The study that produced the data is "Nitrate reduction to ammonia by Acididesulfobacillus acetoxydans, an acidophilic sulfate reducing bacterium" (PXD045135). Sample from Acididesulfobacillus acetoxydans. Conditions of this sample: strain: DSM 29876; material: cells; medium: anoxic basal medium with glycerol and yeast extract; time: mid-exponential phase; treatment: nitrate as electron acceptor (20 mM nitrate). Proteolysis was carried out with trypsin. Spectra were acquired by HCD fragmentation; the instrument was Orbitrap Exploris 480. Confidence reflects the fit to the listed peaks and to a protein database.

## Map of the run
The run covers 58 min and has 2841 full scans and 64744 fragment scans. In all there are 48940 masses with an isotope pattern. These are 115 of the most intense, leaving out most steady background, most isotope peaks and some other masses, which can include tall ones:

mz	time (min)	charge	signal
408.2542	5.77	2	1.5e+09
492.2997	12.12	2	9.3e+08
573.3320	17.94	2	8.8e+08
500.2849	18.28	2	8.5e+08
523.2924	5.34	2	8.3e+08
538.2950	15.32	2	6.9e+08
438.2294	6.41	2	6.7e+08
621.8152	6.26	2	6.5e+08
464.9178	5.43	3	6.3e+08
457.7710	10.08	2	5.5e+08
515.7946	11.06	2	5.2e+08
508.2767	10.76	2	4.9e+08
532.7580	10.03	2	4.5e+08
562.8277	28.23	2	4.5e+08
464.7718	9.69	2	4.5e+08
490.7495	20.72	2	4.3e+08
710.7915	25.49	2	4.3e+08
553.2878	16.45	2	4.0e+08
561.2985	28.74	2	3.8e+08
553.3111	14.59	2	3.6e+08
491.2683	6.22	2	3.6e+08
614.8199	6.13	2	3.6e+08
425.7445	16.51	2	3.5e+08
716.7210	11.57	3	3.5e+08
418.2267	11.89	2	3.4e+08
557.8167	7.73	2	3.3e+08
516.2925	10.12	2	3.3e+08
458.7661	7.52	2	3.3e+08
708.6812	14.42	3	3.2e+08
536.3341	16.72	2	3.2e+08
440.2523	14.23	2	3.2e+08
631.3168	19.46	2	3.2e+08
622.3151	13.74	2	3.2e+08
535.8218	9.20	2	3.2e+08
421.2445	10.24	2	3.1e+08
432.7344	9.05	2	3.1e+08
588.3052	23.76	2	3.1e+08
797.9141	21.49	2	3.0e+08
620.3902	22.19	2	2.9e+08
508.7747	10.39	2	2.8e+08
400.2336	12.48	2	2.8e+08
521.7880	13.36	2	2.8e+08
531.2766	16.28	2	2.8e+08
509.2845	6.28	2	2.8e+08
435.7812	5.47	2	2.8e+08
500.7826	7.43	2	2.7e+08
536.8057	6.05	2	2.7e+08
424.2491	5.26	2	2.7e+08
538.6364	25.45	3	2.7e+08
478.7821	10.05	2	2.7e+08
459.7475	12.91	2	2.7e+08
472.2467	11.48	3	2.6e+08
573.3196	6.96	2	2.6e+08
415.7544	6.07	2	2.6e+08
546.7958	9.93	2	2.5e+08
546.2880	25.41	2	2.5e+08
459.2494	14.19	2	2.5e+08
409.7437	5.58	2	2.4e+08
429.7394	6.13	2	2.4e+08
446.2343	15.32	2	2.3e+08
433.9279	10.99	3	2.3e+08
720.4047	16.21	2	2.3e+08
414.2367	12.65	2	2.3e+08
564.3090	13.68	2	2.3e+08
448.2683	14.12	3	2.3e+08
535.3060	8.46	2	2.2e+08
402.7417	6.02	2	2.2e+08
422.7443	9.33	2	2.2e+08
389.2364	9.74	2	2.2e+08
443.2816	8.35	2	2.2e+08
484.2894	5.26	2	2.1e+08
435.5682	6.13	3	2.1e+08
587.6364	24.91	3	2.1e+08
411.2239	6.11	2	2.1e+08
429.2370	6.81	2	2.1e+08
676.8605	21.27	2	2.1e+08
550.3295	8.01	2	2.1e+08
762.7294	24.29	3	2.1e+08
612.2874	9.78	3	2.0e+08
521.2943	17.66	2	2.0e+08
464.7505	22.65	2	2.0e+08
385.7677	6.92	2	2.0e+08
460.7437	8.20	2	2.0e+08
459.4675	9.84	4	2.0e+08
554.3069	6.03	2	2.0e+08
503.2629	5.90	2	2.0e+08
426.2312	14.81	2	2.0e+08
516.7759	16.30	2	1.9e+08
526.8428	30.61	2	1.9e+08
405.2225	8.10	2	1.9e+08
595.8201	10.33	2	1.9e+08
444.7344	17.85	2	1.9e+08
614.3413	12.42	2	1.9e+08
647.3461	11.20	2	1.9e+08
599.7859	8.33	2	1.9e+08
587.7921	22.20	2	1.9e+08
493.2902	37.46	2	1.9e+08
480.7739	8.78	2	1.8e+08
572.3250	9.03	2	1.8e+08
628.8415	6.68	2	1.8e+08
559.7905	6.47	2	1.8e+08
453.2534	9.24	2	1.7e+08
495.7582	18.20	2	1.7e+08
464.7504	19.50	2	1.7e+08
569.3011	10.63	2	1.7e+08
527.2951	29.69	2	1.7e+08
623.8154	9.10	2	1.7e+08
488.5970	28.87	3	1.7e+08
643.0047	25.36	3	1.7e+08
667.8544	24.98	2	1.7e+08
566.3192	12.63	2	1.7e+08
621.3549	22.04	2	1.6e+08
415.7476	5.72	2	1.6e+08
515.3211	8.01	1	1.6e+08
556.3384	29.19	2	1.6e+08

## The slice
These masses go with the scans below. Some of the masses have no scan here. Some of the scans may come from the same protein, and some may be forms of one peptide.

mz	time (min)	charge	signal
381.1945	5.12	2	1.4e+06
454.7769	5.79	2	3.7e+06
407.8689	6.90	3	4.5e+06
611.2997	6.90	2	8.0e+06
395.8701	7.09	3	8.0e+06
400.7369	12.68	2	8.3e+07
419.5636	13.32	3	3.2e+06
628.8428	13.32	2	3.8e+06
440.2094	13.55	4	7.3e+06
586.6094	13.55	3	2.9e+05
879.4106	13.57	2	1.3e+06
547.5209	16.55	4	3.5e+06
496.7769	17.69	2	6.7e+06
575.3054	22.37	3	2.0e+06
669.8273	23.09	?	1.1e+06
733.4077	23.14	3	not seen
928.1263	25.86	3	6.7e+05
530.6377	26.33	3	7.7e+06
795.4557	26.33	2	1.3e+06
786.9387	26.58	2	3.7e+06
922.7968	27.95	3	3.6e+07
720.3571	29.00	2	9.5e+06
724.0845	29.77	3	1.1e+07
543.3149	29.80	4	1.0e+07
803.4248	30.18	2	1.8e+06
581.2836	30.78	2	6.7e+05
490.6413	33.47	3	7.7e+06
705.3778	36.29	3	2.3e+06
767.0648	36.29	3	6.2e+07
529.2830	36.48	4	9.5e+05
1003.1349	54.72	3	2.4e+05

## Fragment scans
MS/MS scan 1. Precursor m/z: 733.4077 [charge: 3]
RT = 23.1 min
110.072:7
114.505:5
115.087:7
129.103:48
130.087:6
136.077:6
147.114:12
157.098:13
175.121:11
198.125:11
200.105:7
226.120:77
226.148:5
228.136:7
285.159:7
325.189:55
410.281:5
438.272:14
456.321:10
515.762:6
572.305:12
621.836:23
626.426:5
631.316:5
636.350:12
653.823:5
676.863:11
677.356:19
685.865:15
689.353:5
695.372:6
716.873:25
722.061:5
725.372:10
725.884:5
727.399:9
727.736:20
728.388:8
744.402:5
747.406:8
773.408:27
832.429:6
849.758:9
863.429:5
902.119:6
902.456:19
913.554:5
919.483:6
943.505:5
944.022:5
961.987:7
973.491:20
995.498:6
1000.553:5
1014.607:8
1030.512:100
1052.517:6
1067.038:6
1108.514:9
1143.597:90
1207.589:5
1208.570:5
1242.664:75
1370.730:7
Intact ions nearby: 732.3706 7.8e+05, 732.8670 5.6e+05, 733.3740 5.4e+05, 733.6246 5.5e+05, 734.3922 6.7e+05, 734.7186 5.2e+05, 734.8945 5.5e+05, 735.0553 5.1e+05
Plausible peptides: {"QAIAHKDYEKTTWGLPVIK": "probable"}
Protein: Cytochrome-c oxidase (DEACI_0711, A0A8S0WEF1)
Peak labels: 110.072 Imm-H | 129.103 y1-H2O | 130.087 y1-NH3 | 136.077 Imm-Y | 147.114 y1 | 200.105 b2 | 325.189 b6 2+ | 456.321 y4 | 626.426 y6 | 727.399 p-H2O 3+ | 727.736 p-NH3 3+ | 863.429 b15-NH3 2+ | 913.554 y8 | 943.505 y16 2+ | 1014.607 y9

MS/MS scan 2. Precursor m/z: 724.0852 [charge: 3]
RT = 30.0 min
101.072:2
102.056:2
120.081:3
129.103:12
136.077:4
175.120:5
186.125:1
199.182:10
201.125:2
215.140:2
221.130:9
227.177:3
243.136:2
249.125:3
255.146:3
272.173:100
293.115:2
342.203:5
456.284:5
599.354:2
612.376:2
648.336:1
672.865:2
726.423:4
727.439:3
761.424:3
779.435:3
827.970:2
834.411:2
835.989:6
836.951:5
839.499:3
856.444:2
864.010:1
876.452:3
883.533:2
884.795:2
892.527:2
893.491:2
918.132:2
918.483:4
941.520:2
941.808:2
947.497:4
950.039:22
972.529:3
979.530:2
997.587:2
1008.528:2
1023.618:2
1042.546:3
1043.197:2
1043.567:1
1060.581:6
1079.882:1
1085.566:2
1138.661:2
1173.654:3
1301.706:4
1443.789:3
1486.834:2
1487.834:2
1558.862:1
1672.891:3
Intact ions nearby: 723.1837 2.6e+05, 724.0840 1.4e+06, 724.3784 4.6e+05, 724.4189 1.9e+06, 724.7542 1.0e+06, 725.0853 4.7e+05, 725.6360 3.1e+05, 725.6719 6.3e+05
Plausible peptides: {"LIDAGKYDAIINGVKVIDPR": "secure"}
Protein: Cytochrome-c oxidase (DEACI_0711, A0A8S0WEF1)
Peak labels: 136.077 Imm-Y | 175.120 y1 | 186.125 int. GK | 199.182 a2 | 227.177 b2 | 255.146 y2-NH3 | 272.173 y2 | 342.203 b3 | 456.284 int. KVID | 599.354 y5 | 612.376 y11 2+ | 672.865 b13 2+ | 727.439 y6 | 761.424 b7 | 835.989 b16 2+ | 876.452 b8 | 883.533 y8 | 892.527 b17 2+ | 941.520 b18-NH3 2+ | 947.497 b9 | 950.039 b18 2+ | 972.529 y18 2+ | 997.587 y9 | 1042.546 b10-H2O | 1060.581 b10 | 1173.654 b11 | 1443.789 b14

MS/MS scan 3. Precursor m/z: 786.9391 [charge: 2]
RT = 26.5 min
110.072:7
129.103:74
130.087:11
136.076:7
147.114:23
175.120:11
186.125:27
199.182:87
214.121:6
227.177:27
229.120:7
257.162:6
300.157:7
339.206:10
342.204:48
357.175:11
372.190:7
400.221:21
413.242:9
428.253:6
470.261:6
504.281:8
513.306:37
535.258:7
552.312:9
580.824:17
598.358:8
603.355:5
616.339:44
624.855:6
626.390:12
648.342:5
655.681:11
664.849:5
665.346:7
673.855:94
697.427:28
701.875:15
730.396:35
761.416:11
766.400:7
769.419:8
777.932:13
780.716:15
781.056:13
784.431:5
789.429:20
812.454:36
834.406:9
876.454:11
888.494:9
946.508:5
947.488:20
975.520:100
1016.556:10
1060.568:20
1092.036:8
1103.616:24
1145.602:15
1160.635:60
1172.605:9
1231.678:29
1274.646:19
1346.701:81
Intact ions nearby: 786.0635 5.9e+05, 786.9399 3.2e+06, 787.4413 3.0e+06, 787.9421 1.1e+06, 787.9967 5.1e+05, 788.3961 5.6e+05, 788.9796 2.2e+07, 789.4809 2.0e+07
Compared with scan 2, this peptide measures about 597.37 Da lighter. The peaks in common include that scan's b2, b3, b7, b8, b9 and b10. Shifted by that mass, divided by the ion's charge: that scan's y9 to 400.221 (y4 here), y18 2+ to 673.855 (y13 2+ here).
Plausible peptides: {"LIDAGKYDAIIN[-17.0265]GVK": "favoured"}
Protein: Cytochrome-c oxidase (DEACI_0711, A0A8S0WEF1), if the peptide is right
Peak labels: 129.103 y1-H2O | 130.087 y1-NH3 | 136.076 Imm-Y | 147.114 y1 | 186.125 int. GK | 199.182 a2 | 227.177 b2 | 229.120 int. ID | 257.162 int. AGK | 300.157 int. IDA | 342.204 b3 | 372.190 int. DAGK | 400.221 y4 | 413.242 b4 | 470.261 b5 | 513.306 y5 | 552.312 y10 2+ | 580.824 y11 2+ | 598.358 b6 | 616.339 y12 2+ | 626.390 y6 | 664.849 y13-H2O 2+ | 665.346 y13-NH3 2+ | 673.855 y13 2+ | 697.427 y7 | 730.396 y14 2+ | 761.416 b7 | 777.932 p-H2O 2+ | 812.454 y8 | 876.454 b8 | 947.488 b9 | 975.520 y9 | 1060.568 b10 | 1103.616 y10 | 1160.635 y11 | 1231.678 y12 | 1346.701 y13

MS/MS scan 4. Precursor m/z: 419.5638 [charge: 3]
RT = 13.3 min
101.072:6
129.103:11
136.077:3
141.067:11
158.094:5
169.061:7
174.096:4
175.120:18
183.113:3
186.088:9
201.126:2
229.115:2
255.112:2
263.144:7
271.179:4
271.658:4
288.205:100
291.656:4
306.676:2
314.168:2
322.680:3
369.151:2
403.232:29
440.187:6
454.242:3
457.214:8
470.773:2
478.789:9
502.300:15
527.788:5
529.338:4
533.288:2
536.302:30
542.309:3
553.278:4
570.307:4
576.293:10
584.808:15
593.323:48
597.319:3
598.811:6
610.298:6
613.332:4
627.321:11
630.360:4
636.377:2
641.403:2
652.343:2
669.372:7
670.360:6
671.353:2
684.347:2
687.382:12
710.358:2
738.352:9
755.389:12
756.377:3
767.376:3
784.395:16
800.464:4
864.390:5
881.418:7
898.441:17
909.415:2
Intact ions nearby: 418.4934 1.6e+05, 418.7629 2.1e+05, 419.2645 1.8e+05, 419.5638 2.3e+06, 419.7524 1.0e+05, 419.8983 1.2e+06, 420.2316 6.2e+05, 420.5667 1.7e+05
Plausible peptides: {"ANDRIGQVDLR": "secure"}
Protein: Cytochrome-c oxidase (DEACI_0711, A0A8S0WEF1)
Peak labels: 101.072 Imm-Q | 158.094 a2 | 169.061 b2-NH3 | 175.120 y1 | 186.088 b2 | 229.115 b4 2+ | 271.179 y2-NH3 | 288.205 y2 | 306.676 y5-H2O 2+ | 314.168 b6 2+ | 403.232 y3 | 440.187 b4-NH3 | 457.214 b4 | 478.789 y8 2+ | 502.300 y4 | 527.788 y9-NH3 2+ | 536.302 y9 2+ | 542.309 a5 | 553.278 b5-NH3 | 570.307 b5 | 584.808 y10-NH3 2+ | 593.323 y10 2+ | 610.298 b6-NH3 | 613.332 y5-NH3 | 627.321 b6 | 630.360 y5 | 669.372 y6-H2O | 670.360 y6-NH3 | 687.382 y6 | 738.352 b7-NH3 | 755.389 b7 | 800.464 y7

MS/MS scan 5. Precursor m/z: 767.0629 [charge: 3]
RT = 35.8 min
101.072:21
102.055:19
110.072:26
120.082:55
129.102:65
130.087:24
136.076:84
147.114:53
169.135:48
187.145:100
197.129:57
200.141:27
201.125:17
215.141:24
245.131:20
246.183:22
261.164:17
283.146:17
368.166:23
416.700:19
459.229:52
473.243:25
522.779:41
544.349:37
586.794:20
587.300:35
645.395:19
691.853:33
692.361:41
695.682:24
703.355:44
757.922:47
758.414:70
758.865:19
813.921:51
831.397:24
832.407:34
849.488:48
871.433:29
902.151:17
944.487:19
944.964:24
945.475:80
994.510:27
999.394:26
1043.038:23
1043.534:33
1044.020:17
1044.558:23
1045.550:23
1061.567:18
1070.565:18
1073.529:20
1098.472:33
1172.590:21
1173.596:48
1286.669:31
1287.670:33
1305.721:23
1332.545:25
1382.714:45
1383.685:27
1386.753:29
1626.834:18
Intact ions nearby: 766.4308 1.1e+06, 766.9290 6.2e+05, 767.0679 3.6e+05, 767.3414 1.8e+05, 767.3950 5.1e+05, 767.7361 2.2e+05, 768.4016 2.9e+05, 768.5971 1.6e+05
Plausible peptides: {"TIPVFDPFPDTGYGFTPATKK": "secure"}
Protein: Cytochrome-c oxidase (DEACI_0711, A0A8S0WEF1)
Peak labels: 120.082 Imm-F | 129.102 y1-H2O | 130.087 y1-NH3 | 136.076 Imm-Y | 147.114 y1 | 187.145 a2 | 197.129 b2-H2O | 215.141 b2 | 368.166 int. YGF | 459.229 int. PVFD | 544.349 y5 | 645.395 y6 | 691.853 y13 2+ | 692.361 y13 2+ isotope | 703.355 int. PVFDPF | 813.921 y15 2+ | 849.488 y8 | 871.433 y16 2+ | 944.964 y17 2+ | 994.510 y18 2+ | 1043.038 y19 2+ | 1043.534 y19 2+ isotope | 1382.714 y13 | 1626.834 y15

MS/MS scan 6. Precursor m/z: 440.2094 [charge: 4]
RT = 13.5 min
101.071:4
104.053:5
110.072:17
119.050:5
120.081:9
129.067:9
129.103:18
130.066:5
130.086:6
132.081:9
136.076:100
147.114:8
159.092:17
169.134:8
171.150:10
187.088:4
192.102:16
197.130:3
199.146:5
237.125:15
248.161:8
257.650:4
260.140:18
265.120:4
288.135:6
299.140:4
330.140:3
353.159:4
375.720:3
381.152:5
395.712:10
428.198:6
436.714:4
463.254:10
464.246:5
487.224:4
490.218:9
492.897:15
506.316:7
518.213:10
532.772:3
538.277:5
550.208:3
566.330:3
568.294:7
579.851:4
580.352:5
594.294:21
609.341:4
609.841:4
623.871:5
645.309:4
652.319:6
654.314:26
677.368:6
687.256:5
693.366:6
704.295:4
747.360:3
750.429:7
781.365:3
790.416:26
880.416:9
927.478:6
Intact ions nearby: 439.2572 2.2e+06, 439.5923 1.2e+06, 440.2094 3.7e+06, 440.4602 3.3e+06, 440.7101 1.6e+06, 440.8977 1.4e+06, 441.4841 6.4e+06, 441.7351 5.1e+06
Plausible peptides: {"YTWGDAHHPVMSQTK": "secure"}
Protein: Cytochrome-c oxidase (DEACI_0711, A0A8S0WEF1)
Peak labels: 101.071 Imm-Q | 104.053 Imm-M | 110.072 Imm-H | 129.103 y1-H2O | 130.086 y1-NH3 | 136.076 Imm-Y | 147.114 y1 | 159.092 Imm-W | 169.134 int. PV-CO | 197.130 int. PV | 237.125 a2 | 248.161 y2 | 260.140 int. TW-CO | 265.120 b2 | 288.135 int. TW | 381.152 int. GDAH | 395.712 y7 2+ | 463.254 y4 | 464.246 y8 2+ | 490.218 b4-H2O | 532.772 y9 2+ | 568.294 y10 2+ | 594.294 y5 | 645.309 y12-H2O 2+ | 654.314 y12 2+ | 693.366 y6 | 747.360 y13 2+ | 790.416 y7 | 927.478 y8

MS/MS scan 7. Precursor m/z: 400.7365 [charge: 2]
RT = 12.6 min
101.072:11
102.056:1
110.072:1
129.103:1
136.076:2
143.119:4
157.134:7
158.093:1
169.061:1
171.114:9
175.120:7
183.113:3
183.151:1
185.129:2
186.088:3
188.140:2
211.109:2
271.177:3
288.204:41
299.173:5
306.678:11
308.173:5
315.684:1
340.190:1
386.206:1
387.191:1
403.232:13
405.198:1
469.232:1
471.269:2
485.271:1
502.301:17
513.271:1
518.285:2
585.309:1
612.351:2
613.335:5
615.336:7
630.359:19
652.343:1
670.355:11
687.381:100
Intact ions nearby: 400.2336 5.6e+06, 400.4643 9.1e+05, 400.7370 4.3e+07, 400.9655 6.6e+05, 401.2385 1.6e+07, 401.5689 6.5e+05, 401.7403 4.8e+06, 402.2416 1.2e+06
Compared with scan 4, this peptide measures about 456.21 Da lighter. Recurring here: that scan's y1, y2, y3, y4, y5 and y6. Moved by the same mass: scan 4's b6 to 171.114 (b2 here), b7 to 299.173 (b3 here).
Plausible peptides: {"IGQVDLR": "secure"}
Protein: Cytochrome-c oxidase (DEACI_0711, A0A8S0WEF1)
Peak labels: 101.072 Imm-Q | 143.119 a2 | 158.093 y1-NH3 | 171.114 b2 | 175.120 y1 | 186.088 int. GQ | 271.177 a3 | 288.204 y2 | 299.173 b3 | 306.678 y5-H2O 2+ | 315.684 y5 2+ | 386.206 y3-NH3 | 403.232 y3 | 485.271 y4-NH3 | 502.301 y4 | 513.271 b5 | 612.351 y5-H2O | 613.335 y5-NH3 | 630.359 y5 | 670.355 y6-NH3 | 687.381 y6

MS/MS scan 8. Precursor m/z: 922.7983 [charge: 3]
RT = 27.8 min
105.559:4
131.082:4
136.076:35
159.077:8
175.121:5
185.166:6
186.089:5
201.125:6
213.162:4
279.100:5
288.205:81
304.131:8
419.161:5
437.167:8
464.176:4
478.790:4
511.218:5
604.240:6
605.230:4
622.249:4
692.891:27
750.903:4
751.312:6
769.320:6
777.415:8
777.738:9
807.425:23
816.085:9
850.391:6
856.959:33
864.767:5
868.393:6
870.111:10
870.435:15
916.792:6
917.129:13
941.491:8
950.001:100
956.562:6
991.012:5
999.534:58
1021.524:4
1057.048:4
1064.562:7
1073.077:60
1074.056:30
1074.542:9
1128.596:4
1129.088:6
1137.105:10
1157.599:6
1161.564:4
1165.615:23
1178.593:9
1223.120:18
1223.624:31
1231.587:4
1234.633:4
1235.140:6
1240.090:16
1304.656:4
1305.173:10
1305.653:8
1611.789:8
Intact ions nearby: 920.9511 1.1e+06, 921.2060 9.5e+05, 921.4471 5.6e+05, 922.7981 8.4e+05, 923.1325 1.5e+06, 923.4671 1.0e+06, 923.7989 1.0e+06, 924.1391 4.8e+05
Relative to scan 4, this peptide measures about 1509.70 Da heavier. Recurring here: scan 4's y1, y2 and y8 2+.
Plausible peptides: {"GTYDGQFVWVNDKANDRIGQVDLR": "secure"}
Protein: Cytochrome-c oxidase (DEACI_0711, A0A8S0WEF1)
Peak labels: 131.082 a2 | 136.076 Imm-Y | 159.077 b2 | 175.121 y1 | 186.089 int. GQ | 279.100 int. YD | 288.205 y2 | 304.131 b3-H2O | 419.161 b4-H2O | 437.167 b4 | 478.790 y8 2+ | 604.240 b6-H2O | 605.230 b6-NH3 | 622.249 b6 | 692.891 y12 2+ | 751.312 b7-H2O | 769.320 b7 | 807.425 y14 2+ | 856.959 y15 2+ | 868.393 b8 | 870.111 y22 3+ | 916.792 p-H2O 3+ | 917.129 p-NH3 3+ | 941.491 y16-NH3 2+ | 950.001 y16 2+ | 956.562 y8 | 991.012 y17-NH3 2+ | 999.534 y17 2+ | 1064.562 y18-NH3 2+ | 1073.077 y18 2+ | 1128.596 y19-NH3 2+ | 1137.105 y19 2+ | 1165.615 y20 2+ | 1223.120 y21 2+ | 1223.624 y21 2+ isotope | 1231.587 b22-NH3 2+ | 1240.090 b22 2+ | 1304.656 y22 2+

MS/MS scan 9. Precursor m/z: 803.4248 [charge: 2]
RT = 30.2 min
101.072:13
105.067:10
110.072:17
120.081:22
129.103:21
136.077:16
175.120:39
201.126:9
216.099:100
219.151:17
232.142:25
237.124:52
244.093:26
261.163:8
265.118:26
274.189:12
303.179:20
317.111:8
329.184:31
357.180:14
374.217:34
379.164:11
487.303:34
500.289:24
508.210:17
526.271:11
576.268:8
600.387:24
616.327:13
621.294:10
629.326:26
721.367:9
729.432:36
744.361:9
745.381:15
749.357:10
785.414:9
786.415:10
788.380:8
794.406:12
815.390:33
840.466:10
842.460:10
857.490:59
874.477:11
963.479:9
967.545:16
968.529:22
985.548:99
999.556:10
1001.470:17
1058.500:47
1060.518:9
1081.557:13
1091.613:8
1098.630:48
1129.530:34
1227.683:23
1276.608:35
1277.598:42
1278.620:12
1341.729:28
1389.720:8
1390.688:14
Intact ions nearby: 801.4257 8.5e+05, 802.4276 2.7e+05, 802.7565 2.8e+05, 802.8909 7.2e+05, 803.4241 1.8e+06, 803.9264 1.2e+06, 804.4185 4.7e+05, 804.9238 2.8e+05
Plausible peptides: {"TYNELQQEILAAGR": "secure"}
Protein: PhoU domain protein (DEACI_0313, A0A8S0XAC3)
Peak labels: 101.072 Imm-Q | 136.077 Imm-Y | 175.120 y1 | 216.099 int. NE-CO | 232.142 y2 | 237.124 a2 | 244.093 int. NE | 265.118 b2 | 303.179 y3 | 357.180 int. NEL | 374.217 y4 | 379.164 b3 | 487.303 y5 | 508.210 b4 | 600.387 y6 | 621.294 b5 | 729.432 y7 | 749.357 b6 | 794.406 p-H2O 2+ | 840.466 y8-NH3 | 857.490 y8 | 967.545 y9-H2O | 968.529 y9-NH3 | 985.548 y9 | 1098.630 y10 | 1227.683 y11 | 1341.729 y12

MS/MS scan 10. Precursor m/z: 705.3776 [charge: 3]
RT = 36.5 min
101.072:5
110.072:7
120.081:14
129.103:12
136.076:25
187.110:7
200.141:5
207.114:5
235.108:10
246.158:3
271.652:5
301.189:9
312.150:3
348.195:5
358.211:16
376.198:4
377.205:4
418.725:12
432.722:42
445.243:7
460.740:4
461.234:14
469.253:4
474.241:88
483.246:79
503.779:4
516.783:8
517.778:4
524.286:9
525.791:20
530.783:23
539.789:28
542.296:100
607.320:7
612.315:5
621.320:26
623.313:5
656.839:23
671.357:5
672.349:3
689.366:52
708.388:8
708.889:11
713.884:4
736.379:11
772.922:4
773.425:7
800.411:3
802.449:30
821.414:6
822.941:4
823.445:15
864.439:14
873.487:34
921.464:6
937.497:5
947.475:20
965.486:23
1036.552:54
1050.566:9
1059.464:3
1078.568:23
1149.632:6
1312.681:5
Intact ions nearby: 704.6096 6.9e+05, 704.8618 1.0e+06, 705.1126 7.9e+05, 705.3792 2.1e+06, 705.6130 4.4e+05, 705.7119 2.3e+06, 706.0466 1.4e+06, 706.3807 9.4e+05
Plausible peptides: {"DVHRDLQTIYALFPSGPGK": "secure"}
Protein: DsrC-like domain (DEACI_0677, A0A8S0W1W2)
Peak labels: 101.072 Imm-Q | 110.072 Imm-H | 120.081 Imm-F | 129.103 y1-H2O | 136.076 Imm-Y | 187.110 a2 | 207.114 int. YA-CO | 235.108 int. YA | 271.652 y6 2+ | 301.189 y3 | 312.150 b5 2+ | 348.195 int. IYA | 358.211 y4 | 432.722 b7 2+ | 445.243 y5 | 474.241 b8-H2O 2+ | 483.246 b8 2+ | 524.286 y6-H2O | 530.783 b9-H2O 2+ | 539.789 b9 2+ | 542.296 y6 | 612.315 b10-H2O 2+ | 621.320 b10 2+ | 656.839 b11 2+ | 671.357 y7-H2O | 689.366 y7 | 708.388 a6 | 736.379 b6 | 802.449 y8 | 864.439 b7 | 873.487 y9 | 947.475 b8-H2O | 965.486 b8 | 1036.552 y10 | 1078.568 b9 | 1149.632 y11 | 1312.681 b11

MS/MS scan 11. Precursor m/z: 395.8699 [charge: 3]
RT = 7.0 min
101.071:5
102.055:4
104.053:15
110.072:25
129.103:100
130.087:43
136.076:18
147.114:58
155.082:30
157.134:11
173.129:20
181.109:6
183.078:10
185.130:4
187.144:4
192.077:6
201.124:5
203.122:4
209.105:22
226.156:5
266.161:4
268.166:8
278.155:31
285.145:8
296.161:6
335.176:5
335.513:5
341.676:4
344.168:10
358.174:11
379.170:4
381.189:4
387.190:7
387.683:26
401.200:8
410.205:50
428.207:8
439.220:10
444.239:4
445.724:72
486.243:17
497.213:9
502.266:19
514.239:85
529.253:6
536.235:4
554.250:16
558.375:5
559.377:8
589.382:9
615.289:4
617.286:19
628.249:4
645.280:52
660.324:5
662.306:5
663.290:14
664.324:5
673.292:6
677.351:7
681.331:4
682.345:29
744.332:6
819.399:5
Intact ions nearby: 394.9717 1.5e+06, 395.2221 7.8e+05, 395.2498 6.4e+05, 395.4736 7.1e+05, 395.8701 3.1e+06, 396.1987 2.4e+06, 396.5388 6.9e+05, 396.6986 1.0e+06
Plausible peptides: {"[-17.0265]-QAIAHKDYEK": "secure"}
Protein: Cytochrome-c oxidase (DEACI_0711, A0A8S0WEF1)
Peak labels: 101.071 Imm-Q | 102.055 Imm-E | 110.072 Imm-H | 129.103 y1-H2O | 130.087 y1-NH3 | 136.076 Imm-Y | 147.114 y1 | 155.082 a2 | 157.134 int. AI-CO | 181.109 int. AH-CO | 183.078 b2 | 185.130 int. AI | 209.105 int. AH | 266.161 int. HK | 268.166 a3 | 278.155 b3-H2O | 296.161 b3 | 341.676 y5 2+ | 381.189 int. HKD | 401.200 y6-H2O 2+ | 410.205 y6 2+ | 439.220 y3 | 445.724 y7 2+ | 486.243 b5-H2O | 502.266 y8 2+ | 536.235 y4-H2O | 554.250 y4 | 682.345 y5 | 819.399 y6

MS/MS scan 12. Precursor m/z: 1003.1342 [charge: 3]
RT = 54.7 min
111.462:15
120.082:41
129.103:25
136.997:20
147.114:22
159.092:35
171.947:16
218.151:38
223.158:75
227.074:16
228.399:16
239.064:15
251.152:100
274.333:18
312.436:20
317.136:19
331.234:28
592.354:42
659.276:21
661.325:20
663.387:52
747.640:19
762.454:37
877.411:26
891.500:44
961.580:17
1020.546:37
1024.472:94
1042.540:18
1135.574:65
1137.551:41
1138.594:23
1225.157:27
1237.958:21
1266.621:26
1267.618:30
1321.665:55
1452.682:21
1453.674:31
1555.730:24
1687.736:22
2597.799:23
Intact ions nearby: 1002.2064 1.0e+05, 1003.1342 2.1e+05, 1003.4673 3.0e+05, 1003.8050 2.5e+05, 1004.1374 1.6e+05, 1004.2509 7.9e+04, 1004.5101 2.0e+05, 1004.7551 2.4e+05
Plausible peptides: {"HIPLDEDGFLEDASM[+15.9949]WDEEVANFLAK": "secure"}
Protein: DsrC-like domain (DEACI_0677, A0A8S0W1W2)
Peak labels: 120.082 Imm-F | 129.103 y1-H2O | 147.114 y1 | 159.092 Imm-W | 218.151 y2 | 223.158 a2 | 251.152 b2 | 331.234 y3 | 592.354 y5 | 661.325 y11 2+ | 663.387 y6 | 762.454 y7 | 877.411 b8 | 891.500 y8 | 1020.546 y9 | 1024.472 b9 | 1135.574 y10 | 1137.551 b10 | 1266.621 b11 | 1267.618 b11 isotope | 1321.665 y11 | 1452.682 b13 | 1453.674 b13 isotope | 1555.730 y13

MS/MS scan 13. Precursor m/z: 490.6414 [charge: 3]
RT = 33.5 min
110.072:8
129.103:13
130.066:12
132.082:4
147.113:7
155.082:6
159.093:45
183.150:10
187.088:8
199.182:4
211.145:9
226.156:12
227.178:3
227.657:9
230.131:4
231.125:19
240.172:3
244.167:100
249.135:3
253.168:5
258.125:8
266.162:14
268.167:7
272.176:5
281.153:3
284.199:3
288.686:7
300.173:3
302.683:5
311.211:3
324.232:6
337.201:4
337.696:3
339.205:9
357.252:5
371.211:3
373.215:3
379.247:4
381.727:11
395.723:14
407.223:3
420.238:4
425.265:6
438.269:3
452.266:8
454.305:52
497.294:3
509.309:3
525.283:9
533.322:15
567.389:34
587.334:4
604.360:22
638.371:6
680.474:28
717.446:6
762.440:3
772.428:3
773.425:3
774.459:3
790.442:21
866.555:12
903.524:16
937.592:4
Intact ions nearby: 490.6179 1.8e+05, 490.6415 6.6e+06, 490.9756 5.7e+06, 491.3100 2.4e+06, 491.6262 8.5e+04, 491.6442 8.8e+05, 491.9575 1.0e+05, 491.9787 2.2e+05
Plausible peptides: {"KHPGIAWLLPIPK": "secure"}
Protein: Cytochrome-c oxidase (DEACI_0711, A0A8S0WEF1)
Peak labels: 110.072 Imm-H | 129.103 y1-H2O | 147.113 y1 | 155.082 int. PG | 159.093 Imm-W | 183.150 int. LP-CO | 199.182 int. LL-CO | 211.145 int. LP | 226.156 y2-H2O | 227.178 int. LL | 227.657 y4 2+ | 230.131 int. AW-CO | 244.167 y2 | 249.135 b2-NH3 | 258.125 int. AW | 266.162 b2 | 268.167 int. PGI | 272.176 int. WL-CO | 284.199 y5 2+ | 300.173 int. WL | 302.683 b6 2+ | 324.232 int. LLP | 339.205 int. PGIA | 357.252 y3 | 371.211 int. IAW | 395.723 b7 2+ | 420.238 b4 | 425.265 y7-NH3 2+ | 452.266 b8 2+ | 454.305 y4 | 525.283 int. PGIAW | 533.322 b5 | 567.389 y5 | 587.334 b6-NH3 | 604.360 b6 | 638.371 int. PGIAWL | 680.474 y6 | 762.440 a7 | 772.428 b7-H2O | 790.442 b7 | 866.555 y7 | 903.524 b8 | 937.592 y8

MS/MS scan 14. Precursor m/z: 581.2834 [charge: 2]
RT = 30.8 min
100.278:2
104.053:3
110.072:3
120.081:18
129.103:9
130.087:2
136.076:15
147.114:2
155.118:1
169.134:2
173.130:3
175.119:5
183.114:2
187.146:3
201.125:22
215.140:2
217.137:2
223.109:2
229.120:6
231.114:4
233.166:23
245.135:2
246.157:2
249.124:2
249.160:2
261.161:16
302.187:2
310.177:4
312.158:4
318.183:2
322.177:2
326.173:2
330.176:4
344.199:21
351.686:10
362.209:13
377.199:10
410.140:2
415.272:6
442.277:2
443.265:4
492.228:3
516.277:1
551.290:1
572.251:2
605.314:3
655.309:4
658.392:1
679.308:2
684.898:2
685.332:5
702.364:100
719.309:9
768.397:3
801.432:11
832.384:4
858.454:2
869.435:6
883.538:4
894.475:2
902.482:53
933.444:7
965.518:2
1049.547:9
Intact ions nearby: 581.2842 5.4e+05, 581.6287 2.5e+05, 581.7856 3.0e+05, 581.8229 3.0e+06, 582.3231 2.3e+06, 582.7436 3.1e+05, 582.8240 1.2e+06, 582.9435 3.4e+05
Plausible peptides: {"DLTLFM[+15.9949]DYK": "secure"}
Protein: Cytochrome-c oxidase (DEACI_0711, A0A8S0WEF1)
Peak labels: 104.053 Imm-M | 120.081 Imm-F | 129.103 y1-H2O | 130.087 y1-NH3 | 136.076 Imm-Y | 147.114 y1 | 201.125 a2 | 229.120 b2 | 310.177 y2 | 312.158 b3-H2O | 410.140 int. FM[+15.9949]D | 655.309 y5-CH4SO | 719.309 y5 | 768.397 y6-CH4SO | 933.444 y7
Likely also present: IFTVPLDMAR, charge 2, m/z 581.82; its peaks: 175.119 y1 | 246.157 y2 | 261.161 b2 | 362.209 b3 | 377.199 y3 | 492.228 y4 | 605.314 y5 | 702.364 y6 | 801.432 y7 | 902.482 y8 | 1049.547 y9

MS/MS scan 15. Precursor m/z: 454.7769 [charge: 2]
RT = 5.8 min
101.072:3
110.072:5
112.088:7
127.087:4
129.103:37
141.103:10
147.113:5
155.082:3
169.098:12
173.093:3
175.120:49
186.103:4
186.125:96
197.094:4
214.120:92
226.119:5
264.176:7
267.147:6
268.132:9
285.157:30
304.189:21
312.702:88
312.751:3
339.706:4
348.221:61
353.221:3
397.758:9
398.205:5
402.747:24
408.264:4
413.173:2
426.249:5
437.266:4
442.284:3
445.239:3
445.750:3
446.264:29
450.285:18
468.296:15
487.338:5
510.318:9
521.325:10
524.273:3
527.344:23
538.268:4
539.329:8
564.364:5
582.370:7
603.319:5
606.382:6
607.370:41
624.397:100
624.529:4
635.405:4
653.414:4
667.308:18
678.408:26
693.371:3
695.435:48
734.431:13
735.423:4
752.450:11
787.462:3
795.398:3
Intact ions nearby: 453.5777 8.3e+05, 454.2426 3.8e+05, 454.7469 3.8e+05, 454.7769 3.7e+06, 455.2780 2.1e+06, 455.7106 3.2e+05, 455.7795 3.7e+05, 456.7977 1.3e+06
Plausible peptides: {"NVAPPVRR": "secure"}
Protein: DsrC-like domain (DEACI_0677, A0A8S0W1W2)
Peak labels: 112.088 Imm-R-NH3 | 141.103 int. AP-CO | 169.098 int. AP | 175.120 y1 | 186.125 a2 | 197.094 b2-NH3 | 214.120 b2 | 264.176 y4 2+ | 267.147 b3-H2O | 268.132 b3-NH3 | 285.157 b3 | 304.189 y5-NH3 2+ | 312.702 y5 2+ | 339.706 y6-NH3 2+ | 348.221 y6 2+ | 397.758 y7 2+ | 446.264 p-NH3 2+ | 450.285 int. PPVR | 510.318 y4-NH3 | 527.344 y4 | 607.370 y5-NH3 | 624.397 y5 | 678.408 y6-NH3 | 695.435 y6 | 734.431 b7

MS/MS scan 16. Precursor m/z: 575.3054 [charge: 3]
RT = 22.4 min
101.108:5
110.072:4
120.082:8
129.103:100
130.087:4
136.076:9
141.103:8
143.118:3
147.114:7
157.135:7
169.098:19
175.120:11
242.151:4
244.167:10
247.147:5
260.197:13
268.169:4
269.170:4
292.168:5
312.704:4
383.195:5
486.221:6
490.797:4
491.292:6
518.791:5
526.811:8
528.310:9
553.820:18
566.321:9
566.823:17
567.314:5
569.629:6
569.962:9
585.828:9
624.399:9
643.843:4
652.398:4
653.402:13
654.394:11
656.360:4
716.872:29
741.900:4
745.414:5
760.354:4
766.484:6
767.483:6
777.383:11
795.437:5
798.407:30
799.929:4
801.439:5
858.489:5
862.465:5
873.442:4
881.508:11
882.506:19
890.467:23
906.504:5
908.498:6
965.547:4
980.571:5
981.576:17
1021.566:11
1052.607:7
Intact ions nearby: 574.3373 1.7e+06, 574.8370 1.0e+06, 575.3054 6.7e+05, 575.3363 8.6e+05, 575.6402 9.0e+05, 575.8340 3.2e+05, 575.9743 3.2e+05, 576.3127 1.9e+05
Against scan 15, the neutral mass is about 815.36 Da heavier. The peaks in common include that scan's y1, y5 and y5 2+.
Plausible peptides: {"KYFDDFNVAPPVRR": "probable"}
Protein: DsrC-like domain (DEACI_0677, A0A8S0W1W2)
Peak labels: 101.108 a1 | 120.082 Imm-F | 136.076 Imm-Y | 175.120 y1 | 268.169 int. VAP | 292.168 b2 | 312.704 y5 2+ | 528.310 y9 2+ | 569.629 p-NH3 3+ | 569.962 p-NH3 3+ isotope | 585.828 y10 2+ | 624.399 y5 | 716.872 y12 2+ | 798.407 y13 2+
Likely also present: KYLNEEIKL, charge 2, m/z 575.33; its peaks: 260.197 y2 | 745.414 y6 | 777.383 b6 | 890.467 b7 | 1021.566 y8

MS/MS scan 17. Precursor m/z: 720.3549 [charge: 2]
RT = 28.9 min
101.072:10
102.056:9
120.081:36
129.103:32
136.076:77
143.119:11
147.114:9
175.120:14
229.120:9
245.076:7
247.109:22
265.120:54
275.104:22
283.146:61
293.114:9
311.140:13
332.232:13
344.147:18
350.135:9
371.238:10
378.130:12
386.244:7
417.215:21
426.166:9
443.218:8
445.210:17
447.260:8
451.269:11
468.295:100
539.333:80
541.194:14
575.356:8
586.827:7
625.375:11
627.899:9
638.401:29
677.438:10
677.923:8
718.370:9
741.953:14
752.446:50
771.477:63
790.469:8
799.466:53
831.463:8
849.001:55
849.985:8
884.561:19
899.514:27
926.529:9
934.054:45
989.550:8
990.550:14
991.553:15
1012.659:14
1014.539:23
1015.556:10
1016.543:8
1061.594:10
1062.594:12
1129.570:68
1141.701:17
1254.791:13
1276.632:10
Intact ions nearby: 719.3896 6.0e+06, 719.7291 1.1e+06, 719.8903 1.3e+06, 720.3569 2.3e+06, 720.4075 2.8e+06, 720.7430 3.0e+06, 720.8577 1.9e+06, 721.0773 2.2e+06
Plausible peptides: {"YFDDFNVAPPVR": "secure"}
Protein: DsrC-like domain (DEACI_0677, A0A8S0W1W2)
Peak labels: 120.081 Imm-F | 136.076 Imm-Y | 175.120 y1 | 283.146 a2 | 311.140 b2 | 371.238 y3 | 378.130 int. FDD | 426.166 b3 | 451.269 y4-NH3 | 468.295 y4 | 539.333 y5 | 541.194 b4 | 638.401 y6 | 752.446 y7 | 899.514 y8 | 1014.539 y9 | 1129.570 y10 | 1276.632 y11
Likely also present: EYGLVDEVIEKIPVKDGKK, charge 3, m/z 720.41; its peaks: 147.114 y1 | 293.114 b2 | 332.232 y3 | 350.135 b3 | 447.260 y4 | 575.356 y5 | 771.477 y7 | 884.561 y8 | 1012.659 y9 | 1141.701 y10 | 1254.791 y11

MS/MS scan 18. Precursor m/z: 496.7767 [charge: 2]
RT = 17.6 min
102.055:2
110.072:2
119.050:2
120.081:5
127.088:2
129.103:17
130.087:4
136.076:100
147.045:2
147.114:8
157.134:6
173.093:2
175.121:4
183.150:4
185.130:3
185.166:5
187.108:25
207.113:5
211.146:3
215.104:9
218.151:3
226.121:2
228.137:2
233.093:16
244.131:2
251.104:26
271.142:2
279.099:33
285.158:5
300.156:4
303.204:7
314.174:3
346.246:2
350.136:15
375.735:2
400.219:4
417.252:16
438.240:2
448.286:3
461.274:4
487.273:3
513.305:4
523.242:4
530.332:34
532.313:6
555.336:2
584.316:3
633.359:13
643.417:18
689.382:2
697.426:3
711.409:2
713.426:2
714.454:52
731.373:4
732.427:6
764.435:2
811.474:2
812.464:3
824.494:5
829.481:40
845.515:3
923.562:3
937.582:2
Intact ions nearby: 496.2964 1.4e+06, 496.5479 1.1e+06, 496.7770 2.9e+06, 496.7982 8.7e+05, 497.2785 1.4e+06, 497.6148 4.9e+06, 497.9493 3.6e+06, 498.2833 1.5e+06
Plausible peptides: {"YDAIINGVK": "secure"}
Protein: Cytochrome-c oxidase (DEACI_0711, A0A8S0WEF1)
Peak labels: 129.103 y1-H2O | 130.087 y1-NH3 | 136.076 Imm-Y | 147.114 y1 | 157.134 int. AI-CO | 185.130 int. AI | 228.137 int. IN | 251.104 a2 | 271.142 int. NGV | 279.099 b2 | 285.158 int. ING | 300.156 int. DAI | 303.204 y3 | 350.136 b3 | 400.219 y4-NH3 | 417.252 y4 | 513.305 y5-NH3 | 530.332 y5 | 643.417 y6 | 697.426 y7-NH3 | 714.454 y7 | 811.474 y8-H2O | 829.481 y8
Likely also present: DVVLKKEDPLLVTADKAK, charge 4, m/z 496.30; its peaks: 215.104 b2 | 218.151 y2 | 314.174 b3 | 346.246 y3 | 461.274 y4 | 532.313 y5 | 633.359 y6 | 732.427 y7 | 845.515 y8

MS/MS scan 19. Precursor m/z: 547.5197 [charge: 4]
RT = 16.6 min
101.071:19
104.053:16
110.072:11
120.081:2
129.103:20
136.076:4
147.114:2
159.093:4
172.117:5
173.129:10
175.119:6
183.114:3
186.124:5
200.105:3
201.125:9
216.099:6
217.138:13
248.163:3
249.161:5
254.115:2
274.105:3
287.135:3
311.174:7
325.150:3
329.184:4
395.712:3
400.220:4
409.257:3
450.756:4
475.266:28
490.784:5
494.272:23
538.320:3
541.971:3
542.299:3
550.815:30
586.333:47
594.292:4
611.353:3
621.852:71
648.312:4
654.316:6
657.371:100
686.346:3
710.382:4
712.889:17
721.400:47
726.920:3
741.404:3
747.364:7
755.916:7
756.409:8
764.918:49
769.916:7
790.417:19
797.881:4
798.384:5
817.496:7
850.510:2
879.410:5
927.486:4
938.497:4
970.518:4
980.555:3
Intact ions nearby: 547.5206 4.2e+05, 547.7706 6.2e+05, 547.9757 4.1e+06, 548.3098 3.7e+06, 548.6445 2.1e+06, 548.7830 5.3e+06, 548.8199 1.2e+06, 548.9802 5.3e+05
Relative to scan 6, the neutral mass is about 429.24 Da heavier. The peaks in common include scan 6's y1, y2, y5, y7, y7 2+, y8, y12 2+ and y13 2+.
Plausible peptides: {"MLGKYTWGDAHHPVMSQTK": "secure"}
Protein: Cytochrome-c oxidase (DEACI_0711, A0A8S0WEF1)
Peak labels: 101.071 Imm-Q | 104.053 Imm-M | 110.072 Imm-H | 129.103 y1-H2O | 136.076 Imm-Y | 147.114 y1 | 159.093 Imm-W | 217.138 a2 | 248.163 y2 | 395.712 y7 2+ | 594.292 y5 | 648.312 y17 3+ | 654.316 y12 2+ | 747.364 y13 2+ | 790.417 y7 | 797.881 y14 2+ | 798.384 y14 2+ isotope | 879.410 y15 2+ | 927.486 y8

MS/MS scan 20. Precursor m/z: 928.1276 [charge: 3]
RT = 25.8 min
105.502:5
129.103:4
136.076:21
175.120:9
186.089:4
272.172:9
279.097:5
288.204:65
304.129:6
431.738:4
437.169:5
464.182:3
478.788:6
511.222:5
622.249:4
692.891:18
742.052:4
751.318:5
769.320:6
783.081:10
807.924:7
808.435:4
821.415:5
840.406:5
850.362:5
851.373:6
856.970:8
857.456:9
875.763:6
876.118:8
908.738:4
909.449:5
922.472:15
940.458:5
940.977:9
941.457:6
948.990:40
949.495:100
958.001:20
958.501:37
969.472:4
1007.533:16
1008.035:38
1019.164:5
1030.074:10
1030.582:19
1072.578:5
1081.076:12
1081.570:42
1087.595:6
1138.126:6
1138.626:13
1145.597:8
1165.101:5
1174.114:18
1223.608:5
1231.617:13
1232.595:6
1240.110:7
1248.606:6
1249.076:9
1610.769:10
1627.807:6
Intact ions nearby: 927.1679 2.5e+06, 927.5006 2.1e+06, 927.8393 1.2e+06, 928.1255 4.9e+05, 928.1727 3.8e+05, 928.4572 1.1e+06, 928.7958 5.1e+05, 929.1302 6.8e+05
Plausible peptides: {"GTYDGQFVW[+15.9949]VNDKANDRIGQVDLR": "uncertain"}
Protein: Cytochrome-c oxidase (DEACI_0711, A0A8S0WEF1), if the peptide is right
Peak labels: 136.076 Imm-Y | 175.120 y1 | 186.089 int. GQ | 279.097 int. YD | 288.204 y2 | 304.129 b3-H2O | 437.169 b4 | 464.182 int. YDGQ | 478.788 y8 2+ | 622.249 b6 | 692.891 y12 2+ | 769.320 b7 | 948.990 y16-H2O 2+ | 958.001 y16 2+ | 958.501 y16 2+ isotope | 1007.533 y17 2+ | 1008.035 y17 2+ isotope | 1081.076 y18 2+ | 1165.101 y20-NH3 2+

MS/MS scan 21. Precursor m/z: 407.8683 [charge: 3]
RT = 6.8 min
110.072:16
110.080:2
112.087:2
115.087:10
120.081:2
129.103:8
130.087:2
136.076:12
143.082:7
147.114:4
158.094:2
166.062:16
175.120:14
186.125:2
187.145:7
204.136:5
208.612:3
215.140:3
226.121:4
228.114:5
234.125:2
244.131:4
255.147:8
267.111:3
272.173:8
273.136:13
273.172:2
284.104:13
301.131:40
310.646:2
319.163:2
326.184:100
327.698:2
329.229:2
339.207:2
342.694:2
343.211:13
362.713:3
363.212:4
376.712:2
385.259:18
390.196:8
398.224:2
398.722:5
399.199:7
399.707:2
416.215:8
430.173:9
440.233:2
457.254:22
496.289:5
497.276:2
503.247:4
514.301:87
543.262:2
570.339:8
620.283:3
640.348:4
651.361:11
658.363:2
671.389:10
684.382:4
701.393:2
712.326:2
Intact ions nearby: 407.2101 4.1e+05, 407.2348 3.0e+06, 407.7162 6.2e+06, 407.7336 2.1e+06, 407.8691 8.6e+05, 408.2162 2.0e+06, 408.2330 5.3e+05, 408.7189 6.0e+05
Plausible peptides: {"NPHGVDVSPDGK": "probable"}
Protein: Cytochrome-c oxidase (DEACI_0711, A0A8S0WEF1)
Peak labels: 110.072 Imm-H | 129.103 y1-H2O | 130.087 y1-NH3 | 147.114 y1 | 186.125 y2-H2O | 204.136 y2 | 208.612 y4 2+ | 310.646 b6 2+ | 319.163 y3 | 399.707 y8-H2O 2+ | 416.215 y4 | 503.247 y5 | 620.283 b6
Likely also present: AATLNPAR, charge 2, m/z 407.24; its peaks: 143.082 b2 | 175.120 y1 | 244.131 b3 | 343.211 y3 | 457.254 y4 | 570.339 y5 | 671.389 y6

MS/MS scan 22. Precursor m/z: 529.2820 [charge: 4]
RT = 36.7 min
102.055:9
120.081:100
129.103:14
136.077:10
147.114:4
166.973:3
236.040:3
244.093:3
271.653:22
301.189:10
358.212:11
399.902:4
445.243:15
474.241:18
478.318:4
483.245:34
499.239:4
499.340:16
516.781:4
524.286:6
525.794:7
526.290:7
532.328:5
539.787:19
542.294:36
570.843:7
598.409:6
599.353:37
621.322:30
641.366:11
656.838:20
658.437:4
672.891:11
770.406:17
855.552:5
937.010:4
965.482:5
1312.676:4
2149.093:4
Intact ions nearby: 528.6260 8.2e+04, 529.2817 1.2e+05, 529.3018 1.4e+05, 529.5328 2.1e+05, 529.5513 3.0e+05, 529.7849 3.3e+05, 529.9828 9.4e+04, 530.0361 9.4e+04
The same neutral mass as scan 10, at another charge and at about the same time. The peaks in common include that scan's b10 2+, b11, b11 2+, y3, y4, y5, y6 and y6 2+.
Plausible peptides: {"DVHRDLQTIYALFPSGPGK": "secure"}
Protein: DsrC-like domain (DEACI_0677, A0A8S0W1W2)
Peak labels: 120.081 Imm-F | 129.103 y1-H2O | 136.077 Imm-Y | 147.114 y1 | 271.653 y6 2+ | 301.189 y3 | 358.212 y4 | 445.243 y5 | 474.241 b8-H2O 2+ | 483.245 b8 2+ | 524.286 y6-H2O | 539.787 b9 2+ | 542.294 y6 | 621.322 b10 2+ | 656.838 b11 2+ | 965.482 b8 | 1312.676 b11
Likely also present: LRLEEEFGGEVEKVPVKR, charge 4, m/z 529.30; its peaks: 499.340 y4 | 598.409 y5 | 641.366 b5 | 770.406 b6 | 855.552 y7

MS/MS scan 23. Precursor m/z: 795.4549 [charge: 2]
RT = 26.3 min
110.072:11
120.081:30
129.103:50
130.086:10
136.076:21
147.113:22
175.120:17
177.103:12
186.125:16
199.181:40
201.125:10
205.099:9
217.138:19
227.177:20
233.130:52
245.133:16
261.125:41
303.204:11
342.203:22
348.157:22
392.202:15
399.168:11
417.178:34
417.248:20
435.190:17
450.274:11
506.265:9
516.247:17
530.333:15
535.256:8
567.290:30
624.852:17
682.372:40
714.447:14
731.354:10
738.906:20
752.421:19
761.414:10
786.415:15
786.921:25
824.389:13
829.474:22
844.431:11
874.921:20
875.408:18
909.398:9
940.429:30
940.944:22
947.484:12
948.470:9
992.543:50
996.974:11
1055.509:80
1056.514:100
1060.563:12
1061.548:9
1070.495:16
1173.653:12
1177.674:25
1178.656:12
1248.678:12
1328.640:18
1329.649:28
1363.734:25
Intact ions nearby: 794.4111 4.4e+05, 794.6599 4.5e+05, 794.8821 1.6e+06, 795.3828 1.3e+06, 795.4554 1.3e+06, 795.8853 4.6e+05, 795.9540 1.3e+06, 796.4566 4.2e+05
Relative to scan 2, the neutral mass is about 580.34 Da lighter. Shared peaks include that scan's b2, b3, b7, b9, b10 and b11. Shifted by that mass, divided by the ion's charge: scan 2's y8 to 303.204 (y3 here), y9 to 417.248 (y4 here), y18 2+ to 682.372 (y13 2+ here).
Plausible peptides: {"LIDAGKYDAIINGVK": "secure"}
Protein: Cytochrome-c oxidase (DEACI_0711, A0A8S0WEF1)
Peak labels: 129.103 y1-H2O | 130.086 y1-NH3 | 136.076 Imm-Y | 147.113 y1 | 199.181 a2 | 227.177 b2 | 303.204 y3 | 342.203 b3 | 417.248 y4 | 530.333 y5 | 624.852 y12 2+ | 682.372 y13 2+ | 714.447 y7 | 738.906 y14 2+ | 761.414 b7 | 786.921 p-NH3 2+ | 829.474 y8 | 947.484 b9 | 992.543 y9 | 1060.563 b10 | 1173.653 b11 | 1177.674 y11 | 1248.678 y12 | 1363.734 y13

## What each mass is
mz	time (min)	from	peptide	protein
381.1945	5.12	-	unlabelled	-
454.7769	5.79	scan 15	NVAPPVRR	DsrC-like domain (A0A8S0W1W2)
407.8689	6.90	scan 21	NPHGVDVSPDGK	Cytochrome-c oxidase (A0A8S0WEF1)
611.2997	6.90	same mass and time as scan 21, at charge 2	NPHGVDVSPDGK	Cytochrome-c oxidase (A0A8S0WEF1)
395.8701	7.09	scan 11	[-17.0265]-QAIAHKDYEK	Cytochrome-c oxidase (A0A8S0WEF1)
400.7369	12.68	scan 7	IGQVDLR	Cytochrome-c oxidase (A0A8S0WEF1)
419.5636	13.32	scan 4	ANDRIGQVDLR	Cytochrome-c oxidase (A0A8S0WEF1)
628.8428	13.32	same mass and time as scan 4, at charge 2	ANDRIGQVDLR	Cytochrome-c oxidase (A0A8S0WEF1)
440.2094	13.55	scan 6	YTWGDAHHPVMSQTK	Cytochrome-c oxidase (A0A8S0WEF1)
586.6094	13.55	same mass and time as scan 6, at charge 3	YTWGDAHHPVMSQTK	Cytochrome-c oxidase (A0A8S0WEF1)
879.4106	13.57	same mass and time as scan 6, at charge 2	YTWGDAHHPVMSQTK	Cytochrome-c oxidase (A0A8S0WEF1)
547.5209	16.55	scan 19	MLGKYTWGDAHHPVMSQTK	Cytochrome-c oxidase (A0A8S0WEF1)
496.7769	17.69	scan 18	YDAIINGVK	Cytochrome-c oxidase (A0A8S0WEF1)
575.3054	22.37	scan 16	KYFDDFNVAPPVRR	DsrC-like domain (A0A8S0W1W2)
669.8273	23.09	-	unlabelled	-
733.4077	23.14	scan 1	QAIAHKDYEKTTWGLPVIK	Cytochrome-c oxidase (A0A8S0WEF1)
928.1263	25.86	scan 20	GTYDGQFVW[+15.9949]VNDKANDRIGQVDLR (only a guess)	Cytochrome-c oxidase (A0A8S0WEF1), if the peptide is right
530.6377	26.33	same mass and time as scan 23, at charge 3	LIDAGKYDAIINGVK	Cytochrome-c oxidase (A0A8S0WEF1)
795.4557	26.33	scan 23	LIDAGKYDAIINGVK	Cytochrome-c oxidase (A0A8S0WEF1)
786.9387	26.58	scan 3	LIDAGKYDAIIN[-17.0265]GVK (uncertain)	Cytochrome-c oxidase (A0A8S0WEF1), if the peptide is right
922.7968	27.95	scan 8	GTYDGQFVWVNDKANDRIGQVDLR	Cytochrome-c oxidase (A0A8S0WEF1)
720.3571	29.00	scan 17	YFDDFNVAPPVR	DsrC-like domain (A0A8S0W1W2)
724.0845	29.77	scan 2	LIDAGKYDAIINGVKVIDPR	Cytochrome-c oxidase (A0A8S0WEF1)
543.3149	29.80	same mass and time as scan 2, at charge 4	LIDAGKYDAIINGVKVIDPR	Cytochrome-c oxidase (A0A8S0WEF1)
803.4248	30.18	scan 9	TYNELQQEILAAGR	PhoU domain protein (A0A8S0XAC3)
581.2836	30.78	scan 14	DLTLFM[+15.9949]DYK	Cytochrome-c oxidase (A0A8S0WEF1)
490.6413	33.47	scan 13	KHPGIAWLLPIPK	Cytochrome-c oxidase (A0A8S0WEF1)
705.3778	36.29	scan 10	DVHRDLQTIYALFPSGPGK	DsrC-like domain (A0A8S0W1W2)
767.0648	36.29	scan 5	TIPVFDPFPDTGYGFTPATKK	Cytochrome-c oxidase (A0A8S0WEF1)
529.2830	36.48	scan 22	DVHRDLQTIYALFPSGPGK	DsrC-like domain (A0A8S0W1W2)
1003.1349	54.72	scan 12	HIPLDEDGFLEDASM[+15.9949]WDEEVANFLAK	DsrC-like domain (A0A8S0W1W2)

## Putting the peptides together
- Scans 1, 2, 4, 5, 6, 7, 8, 11, 13, 14, 18, 19, 21 and 23: 14 peptides of Cytochrome-c oxidase (DEACI_0711, A0A8S0WEF1). These scans cover residues 83-146, 274-282, 287-331 and 353-371 of its 627 residues. Scans 3 and 20 may belong here too.
- Scans 10, 12, 15, 16, 17 and 22: 5 peptides of DsrC-like domain (DEACI_0677, A0A8S0W1W2). These scans cover residues 10-35, 54-67 and 71-89 of its 104 residues.